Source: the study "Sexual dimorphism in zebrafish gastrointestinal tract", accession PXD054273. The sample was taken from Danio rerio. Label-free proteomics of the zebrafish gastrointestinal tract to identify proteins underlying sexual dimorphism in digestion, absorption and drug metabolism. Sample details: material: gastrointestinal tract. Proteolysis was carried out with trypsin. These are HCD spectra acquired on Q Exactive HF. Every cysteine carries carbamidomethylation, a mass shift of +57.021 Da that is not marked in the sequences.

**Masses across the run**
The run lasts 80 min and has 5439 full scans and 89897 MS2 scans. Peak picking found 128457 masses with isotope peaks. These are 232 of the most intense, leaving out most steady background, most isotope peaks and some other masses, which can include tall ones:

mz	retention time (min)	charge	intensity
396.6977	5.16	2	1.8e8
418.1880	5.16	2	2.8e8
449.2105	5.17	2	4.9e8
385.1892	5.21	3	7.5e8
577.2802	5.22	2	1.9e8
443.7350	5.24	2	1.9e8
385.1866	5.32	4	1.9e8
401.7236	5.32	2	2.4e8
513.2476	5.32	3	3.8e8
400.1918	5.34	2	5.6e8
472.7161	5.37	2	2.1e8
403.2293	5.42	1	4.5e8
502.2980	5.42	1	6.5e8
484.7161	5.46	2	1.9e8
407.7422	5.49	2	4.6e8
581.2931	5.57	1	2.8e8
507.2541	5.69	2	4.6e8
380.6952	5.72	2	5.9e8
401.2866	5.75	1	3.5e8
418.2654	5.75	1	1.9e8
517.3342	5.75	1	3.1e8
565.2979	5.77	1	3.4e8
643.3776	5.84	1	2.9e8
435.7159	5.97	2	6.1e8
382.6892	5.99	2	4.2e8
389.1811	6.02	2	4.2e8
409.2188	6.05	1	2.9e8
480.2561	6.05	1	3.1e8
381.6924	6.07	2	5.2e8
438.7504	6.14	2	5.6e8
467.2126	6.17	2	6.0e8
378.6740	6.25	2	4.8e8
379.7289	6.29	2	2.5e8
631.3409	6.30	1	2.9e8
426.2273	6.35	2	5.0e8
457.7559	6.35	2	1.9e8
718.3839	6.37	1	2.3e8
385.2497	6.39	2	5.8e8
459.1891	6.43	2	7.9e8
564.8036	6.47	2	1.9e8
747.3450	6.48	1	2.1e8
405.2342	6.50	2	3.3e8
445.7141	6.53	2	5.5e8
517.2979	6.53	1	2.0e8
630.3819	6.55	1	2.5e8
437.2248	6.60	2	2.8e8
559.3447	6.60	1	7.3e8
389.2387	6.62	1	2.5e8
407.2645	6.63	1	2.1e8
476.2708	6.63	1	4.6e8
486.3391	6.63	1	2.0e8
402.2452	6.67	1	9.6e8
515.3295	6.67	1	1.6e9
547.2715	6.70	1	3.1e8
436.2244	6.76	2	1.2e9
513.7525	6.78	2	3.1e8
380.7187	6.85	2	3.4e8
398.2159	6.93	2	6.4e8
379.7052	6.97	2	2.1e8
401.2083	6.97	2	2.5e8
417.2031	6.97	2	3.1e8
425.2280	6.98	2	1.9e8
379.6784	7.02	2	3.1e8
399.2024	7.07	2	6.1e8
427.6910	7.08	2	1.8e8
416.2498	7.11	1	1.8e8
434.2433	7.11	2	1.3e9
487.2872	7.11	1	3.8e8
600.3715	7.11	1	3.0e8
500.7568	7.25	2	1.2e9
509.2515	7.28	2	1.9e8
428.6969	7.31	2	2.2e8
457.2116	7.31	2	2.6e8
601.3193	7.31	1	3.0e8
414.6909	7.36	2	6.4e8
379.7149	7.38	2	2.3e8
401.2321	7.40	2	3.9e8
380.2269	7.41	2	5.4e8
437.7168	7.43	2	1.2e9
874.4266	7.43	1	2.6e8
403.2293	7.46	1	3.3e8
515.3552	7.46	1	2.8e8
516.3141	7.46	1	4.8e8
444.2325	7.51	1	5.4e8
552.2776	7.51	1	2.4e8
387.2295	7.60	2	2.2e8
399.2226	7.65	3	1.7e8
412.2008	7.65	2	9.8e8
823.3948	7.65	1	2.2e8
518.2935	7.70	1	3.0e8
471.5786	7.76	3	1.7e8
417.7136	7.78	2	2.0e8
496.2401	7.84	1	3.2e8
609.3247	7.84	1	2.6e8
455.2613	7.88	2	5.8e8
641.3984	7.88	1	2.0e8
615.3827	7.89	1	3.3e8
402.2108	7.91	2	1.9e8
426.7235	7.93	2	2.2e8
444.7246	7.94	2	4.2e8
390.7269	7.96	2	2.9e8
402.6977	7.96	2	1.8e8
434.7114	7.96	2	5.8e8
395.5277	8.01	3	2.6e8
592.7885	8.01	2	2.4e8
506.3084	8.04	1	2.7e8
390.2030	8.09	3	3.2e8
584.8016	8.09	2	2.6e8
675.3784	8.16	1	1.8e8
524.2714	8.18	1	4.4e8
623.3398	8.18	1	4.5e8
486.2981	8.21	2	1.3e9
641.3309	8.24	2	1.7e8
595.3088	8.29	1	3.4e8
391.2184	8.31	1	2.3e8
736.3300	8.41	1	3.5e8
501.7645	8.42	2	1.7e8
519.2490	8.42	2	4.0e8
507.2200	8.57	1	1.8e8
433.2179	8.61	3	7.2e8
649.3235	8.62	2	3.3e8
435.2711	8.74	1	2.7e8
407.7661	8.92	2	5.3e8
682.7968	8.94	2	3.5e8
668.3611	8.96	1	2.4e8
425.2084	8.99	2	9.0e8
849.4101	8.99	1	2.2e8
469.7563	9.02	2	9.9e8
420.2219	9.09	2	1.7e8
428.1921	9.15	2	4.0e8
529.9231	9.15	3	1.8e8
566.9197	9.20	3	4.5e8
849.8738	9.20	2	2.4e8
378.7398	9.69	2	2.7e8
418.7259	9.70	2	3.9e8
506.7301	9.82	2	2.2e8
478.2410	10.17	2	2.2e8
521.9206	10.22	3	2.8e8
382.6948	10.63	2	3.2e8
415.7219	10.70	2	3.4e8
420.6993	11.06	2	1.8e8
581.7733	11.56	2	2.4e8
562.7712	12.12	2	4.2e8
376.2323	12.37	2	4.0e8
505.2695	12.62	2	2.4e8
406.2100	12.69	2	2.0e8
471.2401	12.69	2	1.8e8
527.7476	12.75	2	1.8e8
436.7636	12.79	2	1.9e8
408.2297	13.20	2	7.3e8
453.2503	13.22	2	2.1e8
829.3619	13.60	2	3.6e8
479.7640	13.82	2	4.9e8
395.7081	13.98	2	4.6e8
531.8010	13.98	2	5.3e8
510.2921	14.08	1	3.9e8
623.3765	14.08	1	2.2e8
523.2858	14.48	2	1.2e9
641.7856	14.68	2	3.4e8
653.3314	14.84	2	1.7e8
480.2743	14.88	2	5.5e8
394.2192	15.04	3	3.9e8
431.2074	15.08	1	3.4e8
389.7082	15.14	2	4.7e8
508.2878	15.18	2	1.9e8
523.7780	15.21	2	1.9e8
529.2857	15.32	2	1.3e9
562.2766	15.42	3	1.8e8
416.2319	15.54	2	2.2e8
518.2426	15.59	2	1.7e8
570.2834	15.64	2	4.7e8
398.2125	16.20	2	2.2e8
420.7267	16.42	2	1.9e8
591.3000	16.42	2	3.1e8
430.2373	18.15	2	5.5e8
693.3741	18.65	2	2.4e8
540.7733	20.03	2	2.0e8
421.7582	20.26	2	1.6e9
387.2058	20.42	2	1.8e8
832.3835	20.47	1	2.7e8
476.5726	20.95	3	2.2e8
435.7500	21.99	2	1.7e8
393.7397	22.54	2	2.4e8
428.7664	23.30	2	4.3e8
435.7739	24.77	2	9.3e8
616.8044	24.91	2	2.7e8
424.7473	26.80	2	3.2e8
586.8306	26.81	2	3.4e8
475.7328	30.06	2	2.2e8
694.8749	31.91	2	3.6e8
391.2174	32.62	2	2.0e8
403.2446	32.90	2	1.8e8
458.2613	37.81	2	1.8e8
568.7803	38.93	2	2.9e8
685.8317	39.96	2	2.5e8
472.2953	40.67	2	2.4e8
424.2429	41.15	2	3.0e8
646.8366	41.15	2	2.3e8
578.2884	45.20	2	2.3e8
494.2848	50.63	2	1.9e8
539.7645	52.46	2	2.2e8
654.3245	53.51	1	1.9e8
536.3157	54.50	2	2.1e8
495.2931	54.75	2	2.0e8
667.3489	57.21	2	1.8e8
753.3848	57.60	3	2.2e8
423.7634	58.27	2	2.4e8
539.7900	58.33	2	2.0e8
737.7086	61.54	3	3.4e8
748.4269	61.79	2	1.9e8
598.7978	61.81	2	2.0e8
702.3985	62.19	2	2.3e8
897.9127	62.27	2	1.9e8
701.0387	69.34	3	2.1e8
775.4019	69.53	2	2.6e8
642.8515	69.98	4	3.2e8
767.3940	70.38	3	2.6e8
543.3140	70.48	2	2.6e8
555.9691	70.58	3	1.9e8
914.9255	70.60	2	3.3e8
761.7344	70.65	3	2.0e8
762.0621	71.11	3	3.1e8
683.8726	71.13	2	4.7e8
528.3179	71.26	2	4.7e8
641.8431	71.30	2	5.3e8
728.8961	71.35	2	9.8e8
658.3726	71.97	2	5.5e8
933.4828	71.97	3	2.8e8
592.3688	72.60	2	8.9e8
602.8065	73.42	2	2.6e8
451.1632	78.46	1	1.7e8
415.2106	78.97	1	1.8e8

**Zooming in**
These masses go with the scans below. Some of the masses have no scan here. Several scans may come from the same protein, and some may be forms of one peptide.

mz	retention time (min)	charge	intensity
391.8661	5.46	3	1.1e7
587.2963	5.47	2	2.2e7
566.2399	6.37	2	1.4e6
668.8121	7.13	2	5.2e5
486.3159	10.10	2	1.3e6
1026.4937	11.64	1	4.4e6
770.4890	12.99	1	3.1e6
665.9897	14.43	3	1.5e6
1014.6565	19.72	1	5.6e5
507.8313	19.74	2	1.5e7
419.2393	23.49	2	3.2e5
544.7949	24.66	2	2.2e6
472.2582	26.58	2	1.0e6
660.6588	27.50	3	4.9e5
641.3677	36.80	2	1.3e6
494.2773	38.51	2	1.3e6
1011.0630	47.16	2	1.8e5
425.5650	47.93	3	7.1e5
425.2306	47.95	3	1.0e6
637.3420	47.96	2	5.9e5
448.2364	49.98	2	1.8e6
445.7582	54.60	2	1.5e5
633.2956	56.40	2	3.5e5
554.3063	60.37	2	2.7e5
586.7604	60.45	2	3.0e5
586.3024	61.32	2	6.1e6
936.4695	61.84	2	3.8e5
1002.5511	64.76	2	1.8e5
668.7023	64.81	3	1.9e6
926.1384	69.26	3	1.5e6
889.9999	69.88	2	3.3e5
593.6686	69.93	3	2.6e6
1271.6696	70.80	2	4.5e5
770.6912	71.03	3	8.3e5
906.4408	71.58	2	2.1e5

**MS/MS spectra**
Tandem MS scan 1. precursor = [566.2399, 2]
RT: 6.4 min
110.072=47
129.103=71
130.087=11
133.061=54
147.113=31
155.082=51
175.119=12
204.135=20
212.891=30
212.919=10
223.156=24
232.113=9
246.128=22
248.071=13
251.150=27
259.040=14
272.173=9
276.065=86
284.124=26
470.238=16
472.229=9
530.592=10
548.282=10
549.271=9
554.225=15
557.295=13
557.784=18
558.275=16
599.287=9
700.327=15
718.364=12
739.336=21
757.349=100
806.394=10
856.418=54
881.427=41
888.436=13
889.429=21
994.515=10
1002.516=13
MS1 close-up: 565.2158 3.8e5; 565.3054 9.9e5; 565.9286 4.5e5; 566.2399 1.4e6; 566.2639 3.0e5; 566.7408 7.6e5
Plausible peptides:
- DCVGTEHEGK - high
Peak identities: 757.35 -> y7, 276.07 -> b2, 129.10 -> y1-H2O, 856.42 -> y8, 110.07 -> immonium H, 147.11 -> y1, 739.34 -> y7-H2O, 204.14 -> y2, 470.24 -> y4, 700.33 -> y6, 248.07 -> a2, 130.09 -> y1-NH3

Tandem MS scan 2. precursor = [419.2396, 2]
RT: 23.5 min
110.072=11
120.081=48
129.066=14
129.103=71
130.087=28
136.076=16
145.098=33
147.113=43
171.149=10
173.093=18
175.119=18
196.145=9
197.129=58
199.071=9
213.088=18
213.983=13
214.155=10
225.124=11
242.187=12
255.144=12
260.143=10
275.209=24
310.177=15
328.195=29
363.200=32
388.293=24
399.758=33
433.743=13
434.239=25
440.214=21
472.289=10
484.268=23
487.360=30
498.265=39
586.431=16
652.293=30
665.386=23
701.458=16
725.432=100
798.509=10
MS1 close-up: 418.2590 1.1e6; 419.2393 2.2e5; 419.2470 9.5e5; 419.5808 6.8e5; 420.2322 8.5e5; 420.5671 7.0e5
Plausible peptides:
- TALEIYK - fairly high
Peak identities: 129.10 -> y1-H2O, 147.11 -> y1, 145.10 -> a2, 130.09 -> y1-NH3, 665.39 -> y5, 173.09 -> b2, 136.08 -> immonium Y, 310.18 -> y2
Likely co-fragmented peptide: QIESPDVVLKK [z=3] - 275.21 -> y2, 388.29 -> y3, 487.36 -> y4, 586.43 -> y5, 701.46 -> y6, 798.51 -> y7

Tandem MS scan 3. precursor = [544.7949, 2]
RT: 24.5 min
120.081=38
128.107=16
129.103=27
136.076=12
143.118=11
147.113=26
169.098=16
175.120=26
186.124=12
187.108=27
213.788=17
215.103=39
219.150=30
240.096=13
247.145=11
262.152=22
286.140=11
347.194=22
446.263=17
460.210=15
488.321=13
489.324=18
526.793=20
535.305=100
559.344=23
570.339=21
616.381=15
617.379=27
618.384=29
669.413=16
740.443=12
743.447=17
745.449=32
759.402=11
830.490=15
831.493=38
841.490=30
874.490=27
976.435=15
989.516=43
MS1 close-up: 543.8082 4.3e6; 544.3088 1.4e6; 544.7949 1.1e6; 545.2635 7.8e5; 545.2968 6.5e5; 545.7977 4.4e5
Plausible peptides:
- VDESVLVAEK - high
Peak identities: 989.52 -> y9, 215.10 -> b2, 745.45 -> y7, 129.10 -> y1-H2O, 874.49 -> y8, 187.11 -> a2, 147.11 -> y1, 559.34 -> y5, 347.19 -> y3, 446.26 -> y4

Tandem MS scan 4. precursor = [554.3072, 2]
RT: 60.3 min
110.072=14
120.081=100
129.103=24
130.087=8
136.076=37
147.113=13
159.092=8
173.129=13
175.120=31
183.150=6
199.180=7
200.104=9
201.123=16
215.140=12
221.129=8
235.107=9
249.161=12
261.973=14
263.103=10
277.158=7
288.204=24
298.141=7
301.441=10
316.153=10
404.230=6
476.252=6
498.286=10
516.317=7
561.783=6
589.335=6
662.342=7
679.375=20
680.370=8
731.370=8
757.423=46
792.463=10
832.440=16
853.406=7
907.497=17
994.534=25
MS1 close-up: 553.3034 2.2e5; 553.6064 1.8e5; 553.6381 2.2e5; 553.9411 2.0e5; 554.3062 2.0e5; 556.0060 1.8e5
Plausible peptides:
- ISDLYLDLR - high
Peak identities: 136.08 -> immonium Y, 175.12 -> y1, 994.53 -> y8, 288.20 -> y2, 679.38 -> y5, 907.50 -> y7, 201.12 -> b2, 173.13 -> a2, 316.15 -> b3, 792.46 -> y6, 662.34 -> y5-NH3, 516.32 -> y4, 298.14 -> b3-H2O

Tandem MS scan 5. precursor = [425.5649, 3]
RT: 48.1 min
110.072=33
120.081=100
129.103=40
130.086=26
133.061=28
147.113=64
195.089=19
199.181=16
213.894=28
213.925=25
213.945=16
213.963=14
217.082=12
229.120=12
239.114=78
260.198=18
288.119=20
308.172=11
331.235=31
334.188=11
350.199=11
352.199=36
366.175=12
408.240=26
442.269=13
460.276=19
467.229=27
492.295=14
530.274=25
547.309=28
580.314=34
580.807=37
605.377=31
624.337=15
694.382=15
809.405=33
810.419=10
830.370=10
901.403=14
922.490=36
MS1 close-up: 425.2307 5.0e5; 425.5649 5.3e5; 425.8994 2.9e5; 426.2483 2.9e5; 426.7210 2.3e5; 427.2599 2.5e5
Plausible peptides:
- ITHIDFSEALK picked at isotope +1 - high
Peak identities: 120.08 -> immonium F, 239.11 -> int TH, 147.11 -> y1, 129.10 -> y1-H2O, 580.81 -> y10++, 352.20 -> b3, 922.49 -> y8, 580.31 -> b5, 809.41 -> y7, 110.07 -> immonium H, 331.24 -> y3, 547.31 -> y5, 467.23 -> int THID, 130.09 -> y1-NH3, 530.27 -> y9++, 288.12 -> int SEA, 460.28 -> y4, 260.20 -> y2, 694.38 -> y6, 442.27 -> y4-H2O, 229.12 -> int ID, 366.18 -> int HID, 217.08 -> int SE, 334.19 -> b3-H2O

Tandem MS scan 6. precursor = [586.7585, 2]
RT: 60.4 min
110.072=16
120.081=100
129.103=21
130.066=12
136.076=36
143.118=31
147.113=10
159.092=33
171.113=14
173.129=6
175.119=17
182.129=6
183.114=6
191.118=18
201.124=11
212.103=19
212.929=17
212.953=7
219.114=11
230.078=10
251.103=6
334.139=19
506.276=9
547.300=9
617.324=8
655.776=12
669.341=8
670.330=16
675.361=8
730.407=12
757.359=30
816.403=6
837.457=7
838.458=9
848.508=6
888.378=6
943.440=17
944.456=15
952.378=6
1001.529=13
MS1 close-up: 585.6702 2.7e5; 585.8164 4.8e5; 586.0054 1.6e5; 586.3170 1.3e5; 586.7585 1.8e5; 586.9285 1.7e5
Plausible peptides:
- DNWSNYFAR - high
Peak identities: 120.08 -> immonium F, 136.08 -> immonium Y, 159.09 -> immonium W, 757.36 -> y6, 191.12 -> int FA-CO, 175.12 -> y1, 943.44 -> y7, 670.33 -> y5, 219.11 -> int FA, 230.08 -> b2

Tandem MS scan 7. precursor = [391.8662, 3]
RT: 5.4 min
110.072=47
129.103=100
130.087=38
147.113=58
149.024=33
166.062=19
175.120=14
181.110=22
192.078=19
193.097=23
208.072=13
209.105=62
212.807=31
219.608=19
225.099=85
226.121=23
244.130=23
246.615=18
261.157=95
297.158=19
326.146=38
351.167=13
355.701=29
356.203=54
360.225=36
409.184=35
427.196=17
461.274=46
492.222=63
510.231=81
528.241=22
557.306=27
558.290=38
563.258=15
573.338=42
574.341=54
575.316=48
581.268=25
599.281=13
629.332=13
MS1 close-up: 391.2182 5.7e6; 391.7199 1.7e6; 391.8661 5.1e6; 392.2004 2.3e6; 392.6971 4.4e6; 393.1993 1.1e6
Plausible peptides:
- SHTTTANTVNK - high
Peak identities: 129.10 -> y1-H2O, 261.16 -> y2, 225.10 -> b2, 510.23 -> b5-H2O, 147.11 -> y1, 575.32 -> y5, 110.07 -> immonium H, 461.27 -> y4, 130.09 -> y1-NH3, 558.29 -> y5-NH3, 326.15 -> b3, 360.23 -> y3, 409.18 -> b4-H2O, 557.31 -> y5-H2O, 581.27 -> b6-H2O, 244.13 -> y2-NH3, 528.24 -> b5, 427.20 -> b4, 599.28 -> b6, 629.33 -> y6-NH3

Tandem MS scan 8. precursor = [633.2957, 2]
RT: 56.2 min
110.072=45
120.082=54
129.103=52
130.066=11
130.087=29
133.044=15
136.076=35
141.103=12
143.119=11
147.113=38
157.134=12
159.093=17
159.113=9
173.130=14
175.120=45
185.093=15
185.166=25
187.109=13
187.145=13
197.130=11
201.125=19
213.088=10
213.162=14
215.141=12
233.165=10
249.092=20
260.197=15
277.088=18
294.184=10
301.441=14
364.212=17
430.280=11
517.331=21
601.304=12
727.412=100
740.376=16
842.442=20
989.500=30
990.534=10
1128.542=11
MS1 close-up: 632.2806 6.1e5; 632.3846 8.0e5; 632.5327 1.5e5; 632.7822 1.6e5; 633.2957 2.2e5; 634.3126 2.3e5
Plausible peptides:
- M(ox)EFDPENLVR - fairly high
Peak identities: 727.41 -> y6, 120.08 -> immonium F, 175.12 -> y1, 989.50 -> y8, 842.44 -> y7, 249.09 -> a2, 277.09 -> b2, 364.21 -> y6++, 601.30 -> p-CH4SO++, 213.09 -> b2-CH4SO

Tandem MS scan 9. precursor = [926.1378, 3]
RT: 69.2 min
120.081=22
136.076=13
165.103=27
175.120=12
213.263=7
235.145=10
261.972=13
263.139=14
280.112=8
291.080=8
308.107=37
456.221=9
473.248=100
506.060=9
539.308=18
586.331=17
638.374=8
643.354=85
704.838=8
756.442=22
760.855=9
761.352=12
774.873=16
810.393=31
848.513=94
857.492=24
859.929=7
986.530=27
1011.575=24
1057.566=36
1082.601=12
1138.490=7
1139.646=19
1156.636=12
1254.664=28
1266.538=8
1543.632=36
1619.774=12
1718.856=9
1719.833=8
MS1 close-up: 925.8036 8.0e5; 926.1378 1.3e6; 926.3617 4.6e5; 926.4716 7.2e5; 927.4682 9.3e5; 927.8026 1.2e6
Plausible peptides:
- VYLSTQHPTYTQEAVAETLGIPSNR picked at isotope +1 - fairly high
Peak identities: 473.25 -> y4, 643.35 -> y6, 1057.57 -> y10, 810.39 -> b14++, 986.53 -> y9, 857.49 -> y8, 756.44 -> y7, 586.33 -> y5, 774.87 -> b13++, 263.14 -> b2, 136.08 -> immonium Y, 175.12 -> y1, 1156.64 -> y11, 1619.77 -> b14, 235.15 -> a2, 456.22 -> y4-NH3, 1718.86 -> b15, 859.93 -> b15++

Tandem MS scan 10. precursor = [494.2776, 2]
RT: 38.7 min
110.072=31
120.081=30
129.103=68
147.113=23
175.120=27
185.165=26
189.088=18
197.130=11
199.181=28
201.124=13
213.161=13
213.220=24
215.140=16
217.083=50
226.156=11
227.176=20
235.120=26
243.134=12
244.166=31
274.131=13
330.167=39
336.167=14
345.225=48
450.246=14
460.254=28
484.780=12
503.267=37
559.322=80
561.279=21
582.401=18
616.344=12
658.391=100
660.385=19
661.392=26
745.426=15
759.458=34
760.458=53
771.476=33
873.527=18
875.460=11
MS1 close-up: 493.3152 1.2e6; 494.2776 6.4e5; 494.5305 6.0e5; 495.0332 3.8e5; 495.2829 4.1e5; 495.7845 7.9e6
Plausible peptides:
- TDIVVDIGR - high
Peak identities: 658.39 -> y6, 559.32 -> y5, 217.08 -> b2, 345.23 -> y3, 330.17 -> b3, 771.48 -> y7, 460.25 -> y4, 175.12 -> y1, 189.09 -> a2

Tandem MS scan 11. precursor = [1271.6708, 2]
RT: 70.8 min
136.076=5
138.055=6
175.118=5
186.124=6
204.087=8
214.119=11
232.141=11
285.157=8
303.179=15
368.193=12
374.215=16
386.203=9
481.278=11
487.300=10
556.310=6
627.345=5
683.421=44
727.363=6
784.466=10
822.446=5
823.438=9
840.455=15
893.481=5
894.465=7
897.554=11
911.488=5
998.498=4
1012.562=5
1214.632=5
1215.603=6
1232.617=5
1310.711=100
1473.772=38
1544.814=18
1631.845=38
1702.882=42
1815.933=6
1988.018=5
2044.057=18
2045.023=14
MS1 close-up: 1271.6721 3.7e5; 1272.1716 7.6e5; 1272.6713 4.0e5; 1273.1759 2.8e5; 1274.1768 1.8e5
Plausible peptides:
- NVATLGGNIASAYPNSDLTPVLAAGR - high
Peak identities: 1310.71 -> y13, 683.42 -> y7, 1702.88 -> y17, 1631.85 -> y16, 1473.77 -> y14, 1544.81 -> y15, 2044.06 -> y21, 374.22 -> y4, 840.46 -> b9, 303.18 -> y3, 368.19 -> b4-H2O, 232.14 -> y2, 897.55 -> y9, 481.28 -> b5-H2O, 214.12 -> b2, 487.30 -> y5, 784.47 -> y8, 823.44 -> b9-NH3, 386.20 -> b4, 285.16 -> b3, 894.47 -> b10-NH3, 1215.60 -> b13-NH3, 1815.93 -> y18, 186.12 -> a2, 556.31 -> b6, 727.36 -> b8, 1232.62 -> b13, 1012.56 -> y10, 175.12 -> y1, 1214.63 -> y25++, 893.48 -> b10-H2O, 822.45 -> b9-H2O, 911.49 -> b10, 136.08 -> immonium Y

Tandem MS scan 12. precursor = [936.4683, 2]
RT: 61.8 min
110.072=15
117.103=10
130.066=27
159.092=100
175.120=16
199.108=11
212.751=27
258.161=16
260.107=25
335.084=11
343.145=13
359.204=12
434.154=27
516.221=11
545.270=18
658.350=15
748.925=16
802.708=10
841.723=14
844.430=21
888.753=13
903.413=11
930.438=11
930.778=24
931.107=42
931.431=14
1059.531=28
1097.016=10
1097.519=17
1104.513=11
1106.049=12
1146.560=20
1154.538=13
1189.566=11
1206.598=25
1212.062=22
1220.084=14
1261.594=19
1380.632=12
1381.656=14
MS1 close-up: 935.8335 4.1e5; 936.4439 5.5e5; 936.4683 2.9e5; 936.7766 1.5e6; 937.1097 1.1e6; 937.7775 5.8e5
Plausible peptides:
- DAGLTGPFQLNSPATPER picked at isotope +1 - low
- DDLMMTLANLESIHIR - very low
The evidence is split between these peptides.
Peak identities, assuming the first: 1097.52 -> b11-NH3, 175.12 -> y1

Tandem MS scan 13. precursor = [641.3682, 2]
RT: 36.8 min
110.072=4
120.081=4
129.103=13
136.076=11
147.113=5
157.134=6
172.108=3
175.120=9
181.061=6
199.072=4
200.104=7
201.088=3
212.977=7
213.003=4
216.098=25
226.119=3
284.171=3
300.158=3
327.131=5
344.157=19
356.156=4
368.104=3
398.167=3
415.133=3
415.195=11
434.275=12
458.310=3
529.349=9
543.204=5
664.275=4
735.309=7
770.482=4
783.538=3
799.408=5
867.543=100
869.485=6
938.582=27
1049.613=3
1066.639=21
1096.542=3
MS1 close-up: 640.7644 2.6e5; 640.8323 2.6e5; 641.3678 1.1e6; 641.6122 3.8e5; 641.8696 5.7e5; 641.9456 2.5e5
Plausible peptides:
- SQQAPQIAAVIR - high
Peak identities: 867.54 -> y8, 938.58 -> y9, 216.10 -> b2, 1066.64 -> y10, 344.16 -> b3, 434.28 -> y8++, 415.20 -> b4, 529.35 -> y5, 175.12 -> y1, 200.10 -> int QA, 327.13 -> b3-NH3, 199.07 -> b2-NH3, 226.12 -> int PQ, 1049.61 -> y10-NH3, 458.31 -> y4, 172.11 -> int QA-CO, 398.17 -> b4-NH3

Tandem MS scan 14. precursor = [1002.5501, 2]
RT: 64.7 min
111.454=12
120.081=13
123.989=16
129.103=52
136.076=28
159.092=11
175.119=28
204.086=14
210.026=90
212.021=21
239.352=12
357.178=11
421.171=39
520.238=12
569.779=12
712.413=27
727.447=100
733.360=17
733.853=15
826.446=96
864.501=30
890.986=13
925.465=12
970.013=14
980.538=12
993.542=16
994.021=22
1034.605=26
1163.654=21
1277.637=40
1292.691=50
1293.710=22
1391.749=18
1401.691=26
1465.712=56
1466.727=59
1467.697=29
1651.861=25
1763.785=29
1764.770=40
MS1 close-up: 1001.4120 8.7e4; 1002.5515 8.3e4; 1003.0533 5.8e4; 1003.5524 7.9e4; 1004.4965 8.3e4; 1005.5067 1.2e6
Plausible peptides:
- (pyro)-QLKPYVEEGLHPQTIIR - high
Peak identities: 727.45 -> y6, 826.45 -> y14++, 1292.69 -> y11, 1277.64 -> b11, 864.50 -> y7, 136.08 -> immonium Y, 175.12 -> y1, 712.41 -> b6, 1034.61 -> y9, 1651.86 -> y14, 994.02 -> p-NH3++, 1163.65 -> y10, 1391.75 -> y12, 993.54 -> p-H2O++

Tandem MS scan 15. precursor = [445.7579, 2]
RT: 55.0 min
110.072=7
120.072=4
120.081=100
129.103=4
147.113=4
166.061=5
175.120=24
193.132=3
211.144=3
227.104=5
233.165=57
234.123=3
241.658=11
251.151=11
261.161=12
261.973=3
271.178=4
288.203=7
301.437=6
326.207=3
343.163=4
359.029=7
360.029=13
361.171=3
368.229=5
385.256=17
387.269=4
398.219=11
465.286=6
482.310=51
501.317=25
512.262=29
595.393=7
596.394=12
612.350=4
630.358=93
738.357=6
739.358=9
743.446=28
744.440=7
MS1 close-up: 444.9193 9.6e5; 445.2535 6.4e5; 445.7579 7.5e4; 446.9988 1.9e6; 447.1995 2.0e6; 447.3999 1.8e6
Plausible peptides: no peptide assigned
Seems to contain ions of: IHFNPELPPLR [z=3] - 175.12 -> y1, 251.15 -> b2, 288.20 -> y2, 385.26 -> y3, 398.22 -> b3, 482.31 -> y4, 512.26 -> b4, 595.39 -> y5, 738.36 -> b6

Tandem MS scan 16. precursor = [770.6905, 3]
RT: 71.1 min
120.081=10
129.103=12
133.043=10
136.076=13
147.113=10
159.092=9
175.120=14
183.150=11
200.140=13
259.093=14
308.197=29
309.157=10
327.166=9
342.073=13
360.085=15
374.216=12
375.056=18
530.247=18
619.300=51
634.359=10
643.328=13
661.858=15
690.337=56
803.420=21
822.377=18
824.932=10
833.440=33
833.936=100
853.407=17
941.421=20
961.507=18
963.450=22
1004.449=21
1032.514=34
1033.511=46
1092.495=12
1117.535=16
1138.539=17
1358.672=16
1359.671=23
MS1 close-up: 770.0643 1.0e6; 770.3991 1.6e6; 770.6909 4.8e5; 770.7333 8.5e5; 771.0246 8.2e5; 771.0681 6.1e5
Plausible peptides:
- NNPHPTLDDITECLAGNLCR - fairly high
Peak identities: 690.34 -> y6, 619.30 -> y5, 963.45 -> y8, 803.42 -> y7, 1004.45 -> b9, 1117.54 -> b10, 175.12 -> y1, 1092.50 -> y9, 133.04 -> immonium C(cam)

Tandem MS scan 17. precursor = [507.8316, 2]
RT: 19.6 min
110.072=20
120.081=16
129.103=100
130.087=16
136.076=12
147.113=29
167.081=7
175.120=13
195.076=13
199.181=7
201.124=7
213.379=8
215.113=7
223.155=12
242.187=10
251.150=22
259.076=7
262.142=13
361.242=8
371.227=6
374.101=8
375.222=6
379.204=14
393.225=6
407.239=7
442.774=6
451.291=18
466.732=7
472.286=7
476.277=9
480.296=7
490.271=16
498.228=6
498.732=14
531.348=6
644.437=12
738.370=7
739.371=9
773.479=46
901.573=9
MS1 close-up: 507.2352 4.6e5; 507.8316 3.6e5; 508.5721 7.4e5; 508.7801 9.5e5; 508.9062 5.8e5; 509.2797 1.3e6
Plausible peptides:
- IKEIAVTIK - high
Peak identities: 129.10 -> y1-H2O, 773.48 -> y7, 147.11 -> y1, 451.29 -> y8++, 130.09 -> y1-NH3, 644.44 -> y6, 242.19 -> b2, 901.57 -> y8, 361.24 -> y3, 531.35 -> y5, 442.77 -> y8-NH3++, 371.23 -> b3

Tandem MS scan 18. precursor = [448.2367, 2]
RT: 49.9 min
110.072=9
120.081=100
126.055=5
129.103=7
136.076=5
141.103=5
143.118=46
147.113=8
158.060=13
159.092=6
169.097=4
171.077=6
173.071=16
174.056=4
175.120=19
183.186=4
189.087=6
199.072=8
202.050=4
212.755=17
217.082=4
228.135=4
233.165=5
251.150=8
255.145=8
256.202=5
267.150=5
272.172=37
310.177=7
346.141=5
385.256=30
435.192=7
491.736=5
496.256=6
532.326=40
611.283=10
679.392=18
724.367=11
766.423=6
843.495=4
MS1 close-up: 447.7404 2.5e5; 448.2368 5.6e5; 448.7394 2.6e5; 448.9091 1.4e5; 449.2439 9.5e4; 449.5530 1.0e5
Plausible peptides:
- ESFFLPR - high
Peak identities: 120.08 -> immonium F, 532.33 -> y4, 272.17 -> y2, 385.26 -> y3, 175.12 -> y1, 679.39 -> y5, 199.07 -> b2-H2O, 255.15 -> y2-NH3, 766.42 -> y6, 189.09 -> a2, 346.14 -> b3-H2O, 217.08 -> b2

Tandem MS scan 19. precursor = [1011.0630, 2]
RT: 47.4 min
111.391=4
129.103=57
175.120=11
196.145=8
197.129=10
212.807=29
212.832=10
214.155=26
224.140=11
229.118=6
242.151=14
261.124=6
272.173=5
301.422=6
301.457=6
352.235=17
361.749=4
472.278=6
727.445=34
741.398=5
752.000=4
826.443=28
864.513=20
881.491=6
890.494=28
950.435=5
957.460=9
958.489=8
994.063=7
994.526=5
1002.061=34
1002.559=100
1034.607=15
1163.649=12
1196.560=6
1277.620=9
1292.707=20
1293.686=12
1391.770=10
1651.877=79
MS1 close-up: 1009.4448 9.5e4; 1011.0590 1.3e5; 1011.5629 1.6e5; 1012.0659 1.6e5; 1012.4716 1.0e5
Compared with scan 14, this peptide measures about 17.03 Da heavier. Recurring here: that scan's y6, y7, y9, y10, y11, y12, y14 and y14++.
Plausible peptides:
- QLKPYVEEGLHPQTIIR - high
Peak identities: 1002.56 -> p-NH3++, 1651.88 -> y14, 1002.06 -> p-H2O++, 727.45 -> y6, 890.49 -> y15++, 826.44 -> y14++, 214.16 -> a2, 864.51 -> y7, 1292.71 -> y11, 352.24 -> b3-H2O, 1034.61 -> y9, 242.15 -> b2, 1163.65 -> y10, 224.14 -> b2-H2O, 175.12 -> y1, 1391.77 -> y12, 229.12 -> int VE, 261.12 -> int PY, 881.49 -> y15-H2O++

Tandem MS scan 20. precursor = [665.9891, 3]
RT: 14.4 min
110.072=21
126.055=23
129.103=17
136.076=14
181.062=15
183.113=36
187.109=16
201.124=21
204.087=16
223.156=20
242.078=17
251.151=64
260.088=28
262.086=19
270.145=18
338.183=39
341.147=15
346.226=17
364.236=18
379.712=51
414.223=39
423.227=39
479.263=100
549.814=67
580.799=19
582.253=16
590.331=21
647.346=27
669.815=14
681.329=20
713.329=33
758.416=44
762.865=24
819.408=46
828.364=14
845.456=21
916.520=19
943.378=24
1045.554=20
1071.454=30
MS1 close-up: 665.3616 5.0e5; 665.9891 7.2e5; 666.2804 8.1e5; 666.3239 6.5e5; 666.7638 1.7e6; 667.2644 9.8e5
Plausible peptides:
- DGSVLVSHGGAEM(ox)GQGLHTK - fairly high
Peak identities: 819.41 -> y16++, 713.33 -> y14++, 260.09 -> b3, 762.87 -> y15++, 110.07 -> immonium H, 681.33 -> y14-CH4SO++, 242.08 -> b3-H2O, 129.10 -> y1-H2O, 341.15 -> b4-H2O, 669.82 -> y13++

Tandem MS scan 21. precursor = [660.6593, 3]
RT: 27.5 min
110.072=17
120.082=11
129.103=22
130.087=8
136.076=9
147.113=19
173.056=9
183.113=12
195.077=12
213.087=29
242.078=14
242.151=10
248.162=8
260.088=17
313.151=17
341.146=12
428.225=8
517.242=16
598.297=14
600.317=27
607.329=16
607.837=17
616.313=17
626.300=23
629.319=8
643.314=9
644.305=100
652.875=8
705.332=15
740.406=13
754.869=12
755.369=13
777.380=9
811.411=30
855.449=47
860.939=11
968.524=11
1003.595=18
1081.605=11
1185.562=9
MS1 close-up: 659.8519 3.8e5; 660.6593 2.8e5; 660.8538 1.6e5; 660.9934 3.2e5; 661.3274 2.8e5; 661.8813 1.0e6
Relative to scan 20, the neutral mass is about 15.99 Da lighter. Shared peaks include that scan's b3. Shifted by that mass, divided by the ion's charge: that scan's y14++ to 705.33, y15++ to 754.87, y16++ to 811.41.
Plausible peptides:
- DGSVLVSHGGAEMGQGLHTK - fairly high
Peak identities: 811.41 -> y16++, 129.10 -> y1-H2O, 147.11 -> y1, 110.07 -> immonium H, 260.09 -> b3, 705.33 -> y14++, 242.08 -> b3-H2O, 740.41 -> y7, 755.37 -> y15++ M+1, 754.87 -> y15++, 341.15 -> b4-H2O, 860.94 -> y17++, 173.06 -> b2, 1185.56 -> y12, 777.38 -> b8-H2O, 248.16 -> y2, 130.09 -> y1-NH3

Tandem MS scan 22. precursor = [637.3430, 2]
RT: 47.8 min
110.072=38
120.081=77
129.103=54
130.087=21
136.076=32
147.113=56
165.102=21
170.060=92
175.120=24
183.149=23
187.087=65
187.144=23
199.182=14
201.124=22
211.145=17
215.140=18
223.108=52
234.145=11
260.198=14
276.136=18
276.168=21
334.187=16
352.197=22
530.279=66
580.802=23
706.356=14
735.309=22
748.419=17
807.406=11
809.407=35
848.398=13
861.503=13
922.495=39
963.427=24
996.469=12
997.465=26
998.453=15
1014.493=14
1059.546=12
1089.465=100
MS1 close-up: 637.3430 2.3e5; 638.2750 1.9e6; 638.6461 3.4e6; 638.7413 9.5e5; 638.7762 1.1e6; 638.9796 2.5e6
Plausible peptides:
- ITHIDFSEALK - high
Peak identities: 120.08 -> immonium F, 530.28 -> y9++, 147.11 -> y1, 129.10 -> y1-H2O, 922.50 -> y8, 110.07 -> immonium H, 809.41 -> y7, 580.80 -> y10++, 187.14 -> a2, 352.20 -> b3, 130.09 -> y1-NH3, 215.14 -> b2, 334.19 -> b3-H2O, 260.20 -> y2, 1014.49 -> b9, 1059.55 -> y9

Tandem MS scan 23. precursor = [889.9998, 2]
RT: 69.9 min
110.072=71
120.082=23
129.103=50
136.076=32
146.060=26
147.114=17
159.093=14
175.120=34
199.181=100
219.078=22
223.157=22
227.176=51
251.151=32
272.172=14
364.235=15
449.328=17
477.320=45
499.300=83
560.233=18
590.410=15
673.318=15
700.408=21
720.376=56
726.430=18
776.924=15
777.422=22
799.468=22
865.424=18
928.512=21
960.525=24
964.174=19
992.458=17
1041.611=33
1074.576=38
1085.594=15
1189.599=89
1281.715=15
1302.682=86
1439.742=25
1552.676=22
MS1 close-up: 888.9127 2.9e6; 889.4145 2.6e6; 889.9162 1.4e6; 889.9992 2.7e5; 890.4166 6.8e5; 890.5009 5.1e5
Plausible peptides:
- ILLHLDNAYNIPNLR - high
Peak identities: 199.18 -> a2, 1189.60 -> y10, 1302.68 -> y11, 499.30 -> y4, 110.07 -> immonium H, 720.38 -> y12++, 227.18 -> b2, 477.32 -> b4, 1074.58 -> y9, 175.12 -> y1, 251.15 -> int LH, 136.08 -> immonium Y, 1439.74 -> y12, 960.53 -> y8, 777.42 -> y13++ M+1, 223.16 -> int LH-CO, 726.43 -> y6, 449.33 -> a4, 364.24 -> int LLH, 776.92 -> y13++, 590.41 -> b5

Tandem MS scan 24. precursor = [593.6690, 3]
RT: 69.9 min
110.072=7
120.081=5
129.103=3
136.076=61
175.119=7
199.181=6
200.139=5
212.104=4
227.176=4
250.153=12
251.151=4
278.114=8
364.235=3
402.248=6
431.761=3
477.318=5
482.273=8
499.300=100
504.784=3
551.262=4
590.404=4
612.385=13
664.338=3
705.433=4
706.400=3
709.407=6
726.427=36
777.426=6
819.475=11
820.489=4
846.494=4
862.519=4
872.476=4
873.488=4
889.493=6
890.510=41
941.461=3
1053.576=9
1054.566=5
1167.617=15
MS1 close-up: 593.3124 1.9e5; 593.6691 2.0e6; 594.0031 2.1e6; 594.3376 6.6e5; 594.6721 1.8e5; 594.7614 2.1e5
The same neutral mass as scan 23, at another charge and at about the same time. Recurring here: that scan's b2, b4, b5, y1, y4 and y6.
Plausible peptides:
- ILLHLDNAYNIPNLR - high
Peak identities: 499.30 -> y4, 136.08 -> immonium Y, 890.51 -> b8, 726.43 -> y6, 1167.62 -> b10, 612.39 -> y5, 250.15 -> y4++, 819.48 -> b7, 1053.58 -> b9, 482.27 -> y4-NH3, 278.11 -> int YN, 175.12 -> y1, 110.07 -> immonium H, 889.49 -> y7, 709.41 -> y6-NH3, 199.18 -> a2, 402.25 -> y3, 477.32 -> b4, 212.10 -> int PN, 873.49 -> b8-NH3, 590.40 -> b5, 251.15 -> int LH, 227.18 -> b2, 705.43 -> b6, 862.52 -> a8, 364.24 -> int LLH

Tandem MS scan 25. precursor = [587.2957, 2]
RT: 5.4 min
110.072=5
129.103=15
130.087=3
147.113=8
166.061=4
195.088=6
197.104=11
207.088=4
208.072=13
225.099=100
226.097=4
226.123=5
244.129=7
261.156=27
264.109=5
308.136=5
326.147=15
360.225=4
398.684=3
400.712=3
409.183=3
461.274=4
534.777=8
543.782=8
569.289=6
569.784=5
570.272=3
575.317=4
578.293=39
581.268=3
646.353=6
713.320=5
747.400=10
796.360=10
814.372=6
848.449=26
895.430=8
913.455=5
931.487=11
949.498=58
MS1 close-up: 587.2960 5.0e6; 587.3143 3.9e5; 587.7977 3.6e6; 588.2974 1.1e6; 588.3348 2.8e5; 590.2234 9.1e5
The same neutral mass as scan 7, at another charge and at about the same time. Shared peaks include scan 7's b2, b3, y1, y2, y3, y4 and y5.
Plausible peptides:
- SHTTTANTVNK - high
Peak identities: 225.10 -> b2, 949.50 -> y9, 578.29 -> p-H2O++, 261.16 -> y2, 848.45 -> y8, 129.10 -> y1-H2O, 326.15 -> b3, 197.10 -> a2, 931.49 -> y9-H2O, 747.40 -> y7, 796.36 -> b8-H2O, 543.78 -> y10++, 534.78 -> y10-H2O++, 147.11 -> y1, 895.43 -> b9-H2O, 244.13 -> y2-NH3, 646.35 -> y6, 814.37 -> b8, 308.14 -> b3-H2O, 713.32 -> b7, 110.07 -> immonium H, 461.27 -> y4, 360.23 -> y3, 575.32 -> y5, 207.09 -> b2-H2O, 398.68 -> b8-H2O++, 409.18 -> b4-H2O, 130.09 -> y1-NH3, 581.27 -> b6-H2O

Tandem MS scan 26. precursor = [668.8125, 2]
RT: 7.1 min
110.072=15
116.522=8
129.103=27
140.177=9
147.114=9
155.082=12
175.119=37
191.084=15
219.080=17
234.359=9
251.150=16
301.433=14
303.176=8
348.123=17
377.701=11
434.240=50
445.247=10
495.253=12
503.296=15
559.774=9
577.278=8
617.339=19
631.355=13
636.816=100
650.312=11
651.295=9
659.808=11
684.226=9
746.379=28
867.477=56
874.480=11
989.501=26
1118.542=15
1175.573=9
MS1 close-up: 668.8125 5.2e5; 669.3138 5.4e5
Plausible peptides:
- M(ox)AEDKDQSIQR - high
Peak identities: 636.82 -> p-CH4SO++, 175.12 -> y1, 746.38 -> y6, 989.50 -> y8, 348.12 -> b3, 219.08 -> b2, 1118.54 -> y9, 503.30 -> y4, 191.08 -> a2, 631.36 -> y5, 155.08 -> b2-CH4SO, 495.25 -> y8++, 659.81 -> p-H2O++, 874.48 -> y7, 559.77 -> y9++, 303.18 -> y2

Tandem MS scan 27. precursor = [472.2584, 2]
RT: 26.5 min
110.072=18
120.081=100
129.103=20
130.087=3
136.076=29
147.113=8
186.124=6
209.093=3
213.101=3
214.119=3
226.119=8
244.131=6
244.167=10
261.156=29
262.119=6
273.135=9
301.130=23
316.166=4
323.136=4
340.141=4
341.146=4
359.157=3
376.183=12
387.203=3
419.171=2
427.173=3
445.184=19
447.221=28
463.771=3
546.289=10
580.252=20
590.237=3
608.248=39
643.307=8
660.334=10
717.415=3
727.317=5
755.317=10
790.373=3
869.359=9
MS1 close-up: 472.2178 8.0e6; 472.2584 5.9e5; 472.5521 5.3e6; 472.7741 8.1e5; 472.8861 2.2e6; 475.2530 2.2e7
Plausible peptides:
- GATEDLIPK - fairly high
Peak identities: 129.10 -> y1-H2O, 244.17 -> y2, 147.11 -> y1, 341.15 -> b4-H2O, 130.09 -> y1-NH3, 359.16 -> b4
Likely co-fragmented peptide: HYSGYFNVADNK [z=3] - 261.16 -> y2, 301.13 -> b2, 376.18 -> y3, 445.18 -> b4, 447.22 -> y4, 546.29 -> y5, 608.25 -> b5, 660.33 -> y6, 755.32 -> b6, 869.36 -> b7

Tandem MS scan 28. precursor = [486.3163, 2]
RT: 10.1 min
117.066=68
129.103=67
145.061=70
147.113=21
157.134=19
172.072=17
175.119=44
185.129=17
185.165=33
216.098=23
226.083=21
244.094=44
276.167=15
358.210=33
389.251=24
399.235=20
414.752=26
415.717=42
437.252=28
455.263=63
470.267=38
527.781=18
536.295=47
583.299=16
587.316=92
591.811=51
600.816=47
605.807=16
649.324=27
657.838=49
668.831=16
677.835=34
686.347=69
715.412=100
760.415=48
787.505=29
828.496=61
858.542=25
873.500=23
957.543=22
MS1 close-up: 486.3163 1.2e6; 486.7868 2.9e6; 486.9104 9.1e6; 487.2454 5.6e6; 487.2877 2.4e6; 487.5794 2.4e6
Plausible peptides:
- IATQLAVKK - fairly high
Peak identities: 129.10 -> y1-H2O, 787.51 -> y7, 858.54 -> y8, 147.11 -> y1, 157.13 -> a2, 185.13 -> b2

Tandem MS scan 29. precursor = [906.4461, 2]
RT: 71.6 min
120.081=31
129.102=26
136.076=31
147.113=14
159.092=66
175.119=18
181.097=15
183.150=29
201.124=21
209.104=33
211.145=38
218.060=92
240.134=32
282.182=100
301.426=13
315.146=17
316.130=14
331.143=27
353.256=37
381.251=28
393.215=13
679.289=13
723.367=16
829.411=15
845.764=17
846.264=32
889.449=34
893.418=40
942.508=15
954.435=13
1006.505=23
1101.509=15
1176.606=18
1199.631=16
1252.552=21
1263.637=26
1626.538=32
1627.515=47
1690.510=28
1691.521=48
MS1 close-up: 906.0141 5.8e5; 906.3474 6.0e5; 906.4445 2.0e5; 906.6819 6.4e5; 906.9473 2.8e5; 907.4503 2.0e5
Plausible peptides:
- SFWQSGLITLDQM(ox)NR - fairly high
Peak identities: 159.09 -> immonium W, 893.42 -> y7, 120.08 -> immonium F, 1263.64 -> y11, 1006.51 -> y8, 175.12 -> y1, 1176.61 -> y10, 942.51 -> y8-CH4SO, 679.29 -> y5

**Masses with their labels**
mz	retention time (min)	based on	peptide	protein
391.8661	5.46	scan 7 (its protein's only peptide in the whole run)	SHTTTANTVNK	cavin1b (rests on one peptide)
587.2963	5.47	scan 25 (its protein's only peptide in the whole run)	SHTTTANTVNK	cavin1b (rests on one peptide)
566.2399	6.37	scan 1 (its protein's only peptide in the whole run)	DCVGTEHEGK	cfp (rests on one peptide)
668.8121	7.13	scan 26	M(ox)AEDKDQSIQR	aox6
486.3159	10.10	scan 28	IATQLAVKK	cct7
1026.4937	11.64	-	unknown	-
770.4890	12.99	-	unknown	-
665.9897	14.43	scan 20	DGSVLVSHGGAEM(ox)GQGLHTK	aox6
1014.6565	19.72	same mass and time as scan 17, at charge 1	IKEIAVTIK	cct7
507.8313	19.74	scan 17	IKEIAVTIK	cct7
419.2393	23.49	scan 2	TALEIYK	myo15b
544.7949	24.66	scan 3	VDESVLVAEK	aox6
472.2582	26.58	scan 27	GATEDLIPK	dtd2
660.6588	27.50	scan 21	DGSVLVSHGGAEMGQGLHTK	aox6
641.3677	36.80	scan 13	SQQAPQIAAVIR	myo15b
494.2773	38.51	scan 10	TDIVVDIGR	aox6
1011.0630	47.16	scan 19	QLKPYVEEGLHPQTIIR	cct7
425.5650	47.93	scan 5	ITHIDFSEALK picked at isotope +1	aox6
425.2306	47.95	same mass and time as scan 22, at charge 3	ITHIDFSEALK	aox6
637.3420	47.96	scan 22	ITHIDFSEALK	aox6
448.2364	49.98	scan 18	ESFFLPR	aox6
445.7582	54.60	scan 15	unknown	-
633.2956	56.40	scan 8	M(ox)EFDPENLVR	aox6
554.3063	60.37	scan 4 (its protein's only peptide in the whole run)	ISDLYLDLR	sptb (rests on one peptide)
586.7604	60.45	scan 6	DNWSNYFAR	myo15b
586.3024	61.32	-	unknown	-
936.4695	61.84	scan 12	DAGLTGPFQLNSPATPER picked at isotope +1 (only a guess)	aox6, if the peptide is right
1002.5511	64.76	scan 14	(pyro)-QLKPYVEEGLHPQTIIR	cct7
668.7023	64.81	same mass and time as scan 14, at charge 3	(pyro)-QLKPYVEEGLHPQTIIR	cct7
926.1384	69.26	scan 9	VYLSTQHPTYTQEAVAETLGIPSNR picked at isotope +1	aox6
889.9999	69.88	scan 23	ILLHLDNAYNIPNLR	aox6
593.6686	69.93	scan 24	ILLHLDNAYNIPNLR	aox6
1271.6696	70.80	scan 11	NVATLGGNIASAYPNSDLTPVLAAGR	aox6
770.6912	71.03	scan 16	NNPHPTLDDITECLAGNLCR	aox6
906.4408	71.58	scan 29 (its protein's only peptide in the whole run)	SFWQSGLITLDQM(ox)NR	pdcd4a (rests on one peptide)

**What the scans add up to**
- Scans 2, 6 and 13: 3 peptides of Myosin XVB isoform X1 (myo15b, A0AC58GYF1). These scans cover residues 1666-1672, 2450-2458 and 2531-2542 of its 3191 residues.
- Scans 3, 5, 8, 9, 10, 11, 16, 18, 20, 21, 22, 23, 24 and 26: 11 peptides of Aldehyde oxidase 6 (aox6, F1Q5R8). These scans cover residues 134-153, 221-231, 347-372, 619-629, 709-715, 766-790, 875-899, 961-970, 1030-1049 and 1180-1188 of its 1338 residues. Scan 12 may belong here too.
- Scans 14, 17, 19 and 28: 3 peptides of T-complex protein 1 subunit eta (cct7, Q8JHG7). These scans cover residues 107-123 and 127-144 of its 547 residues.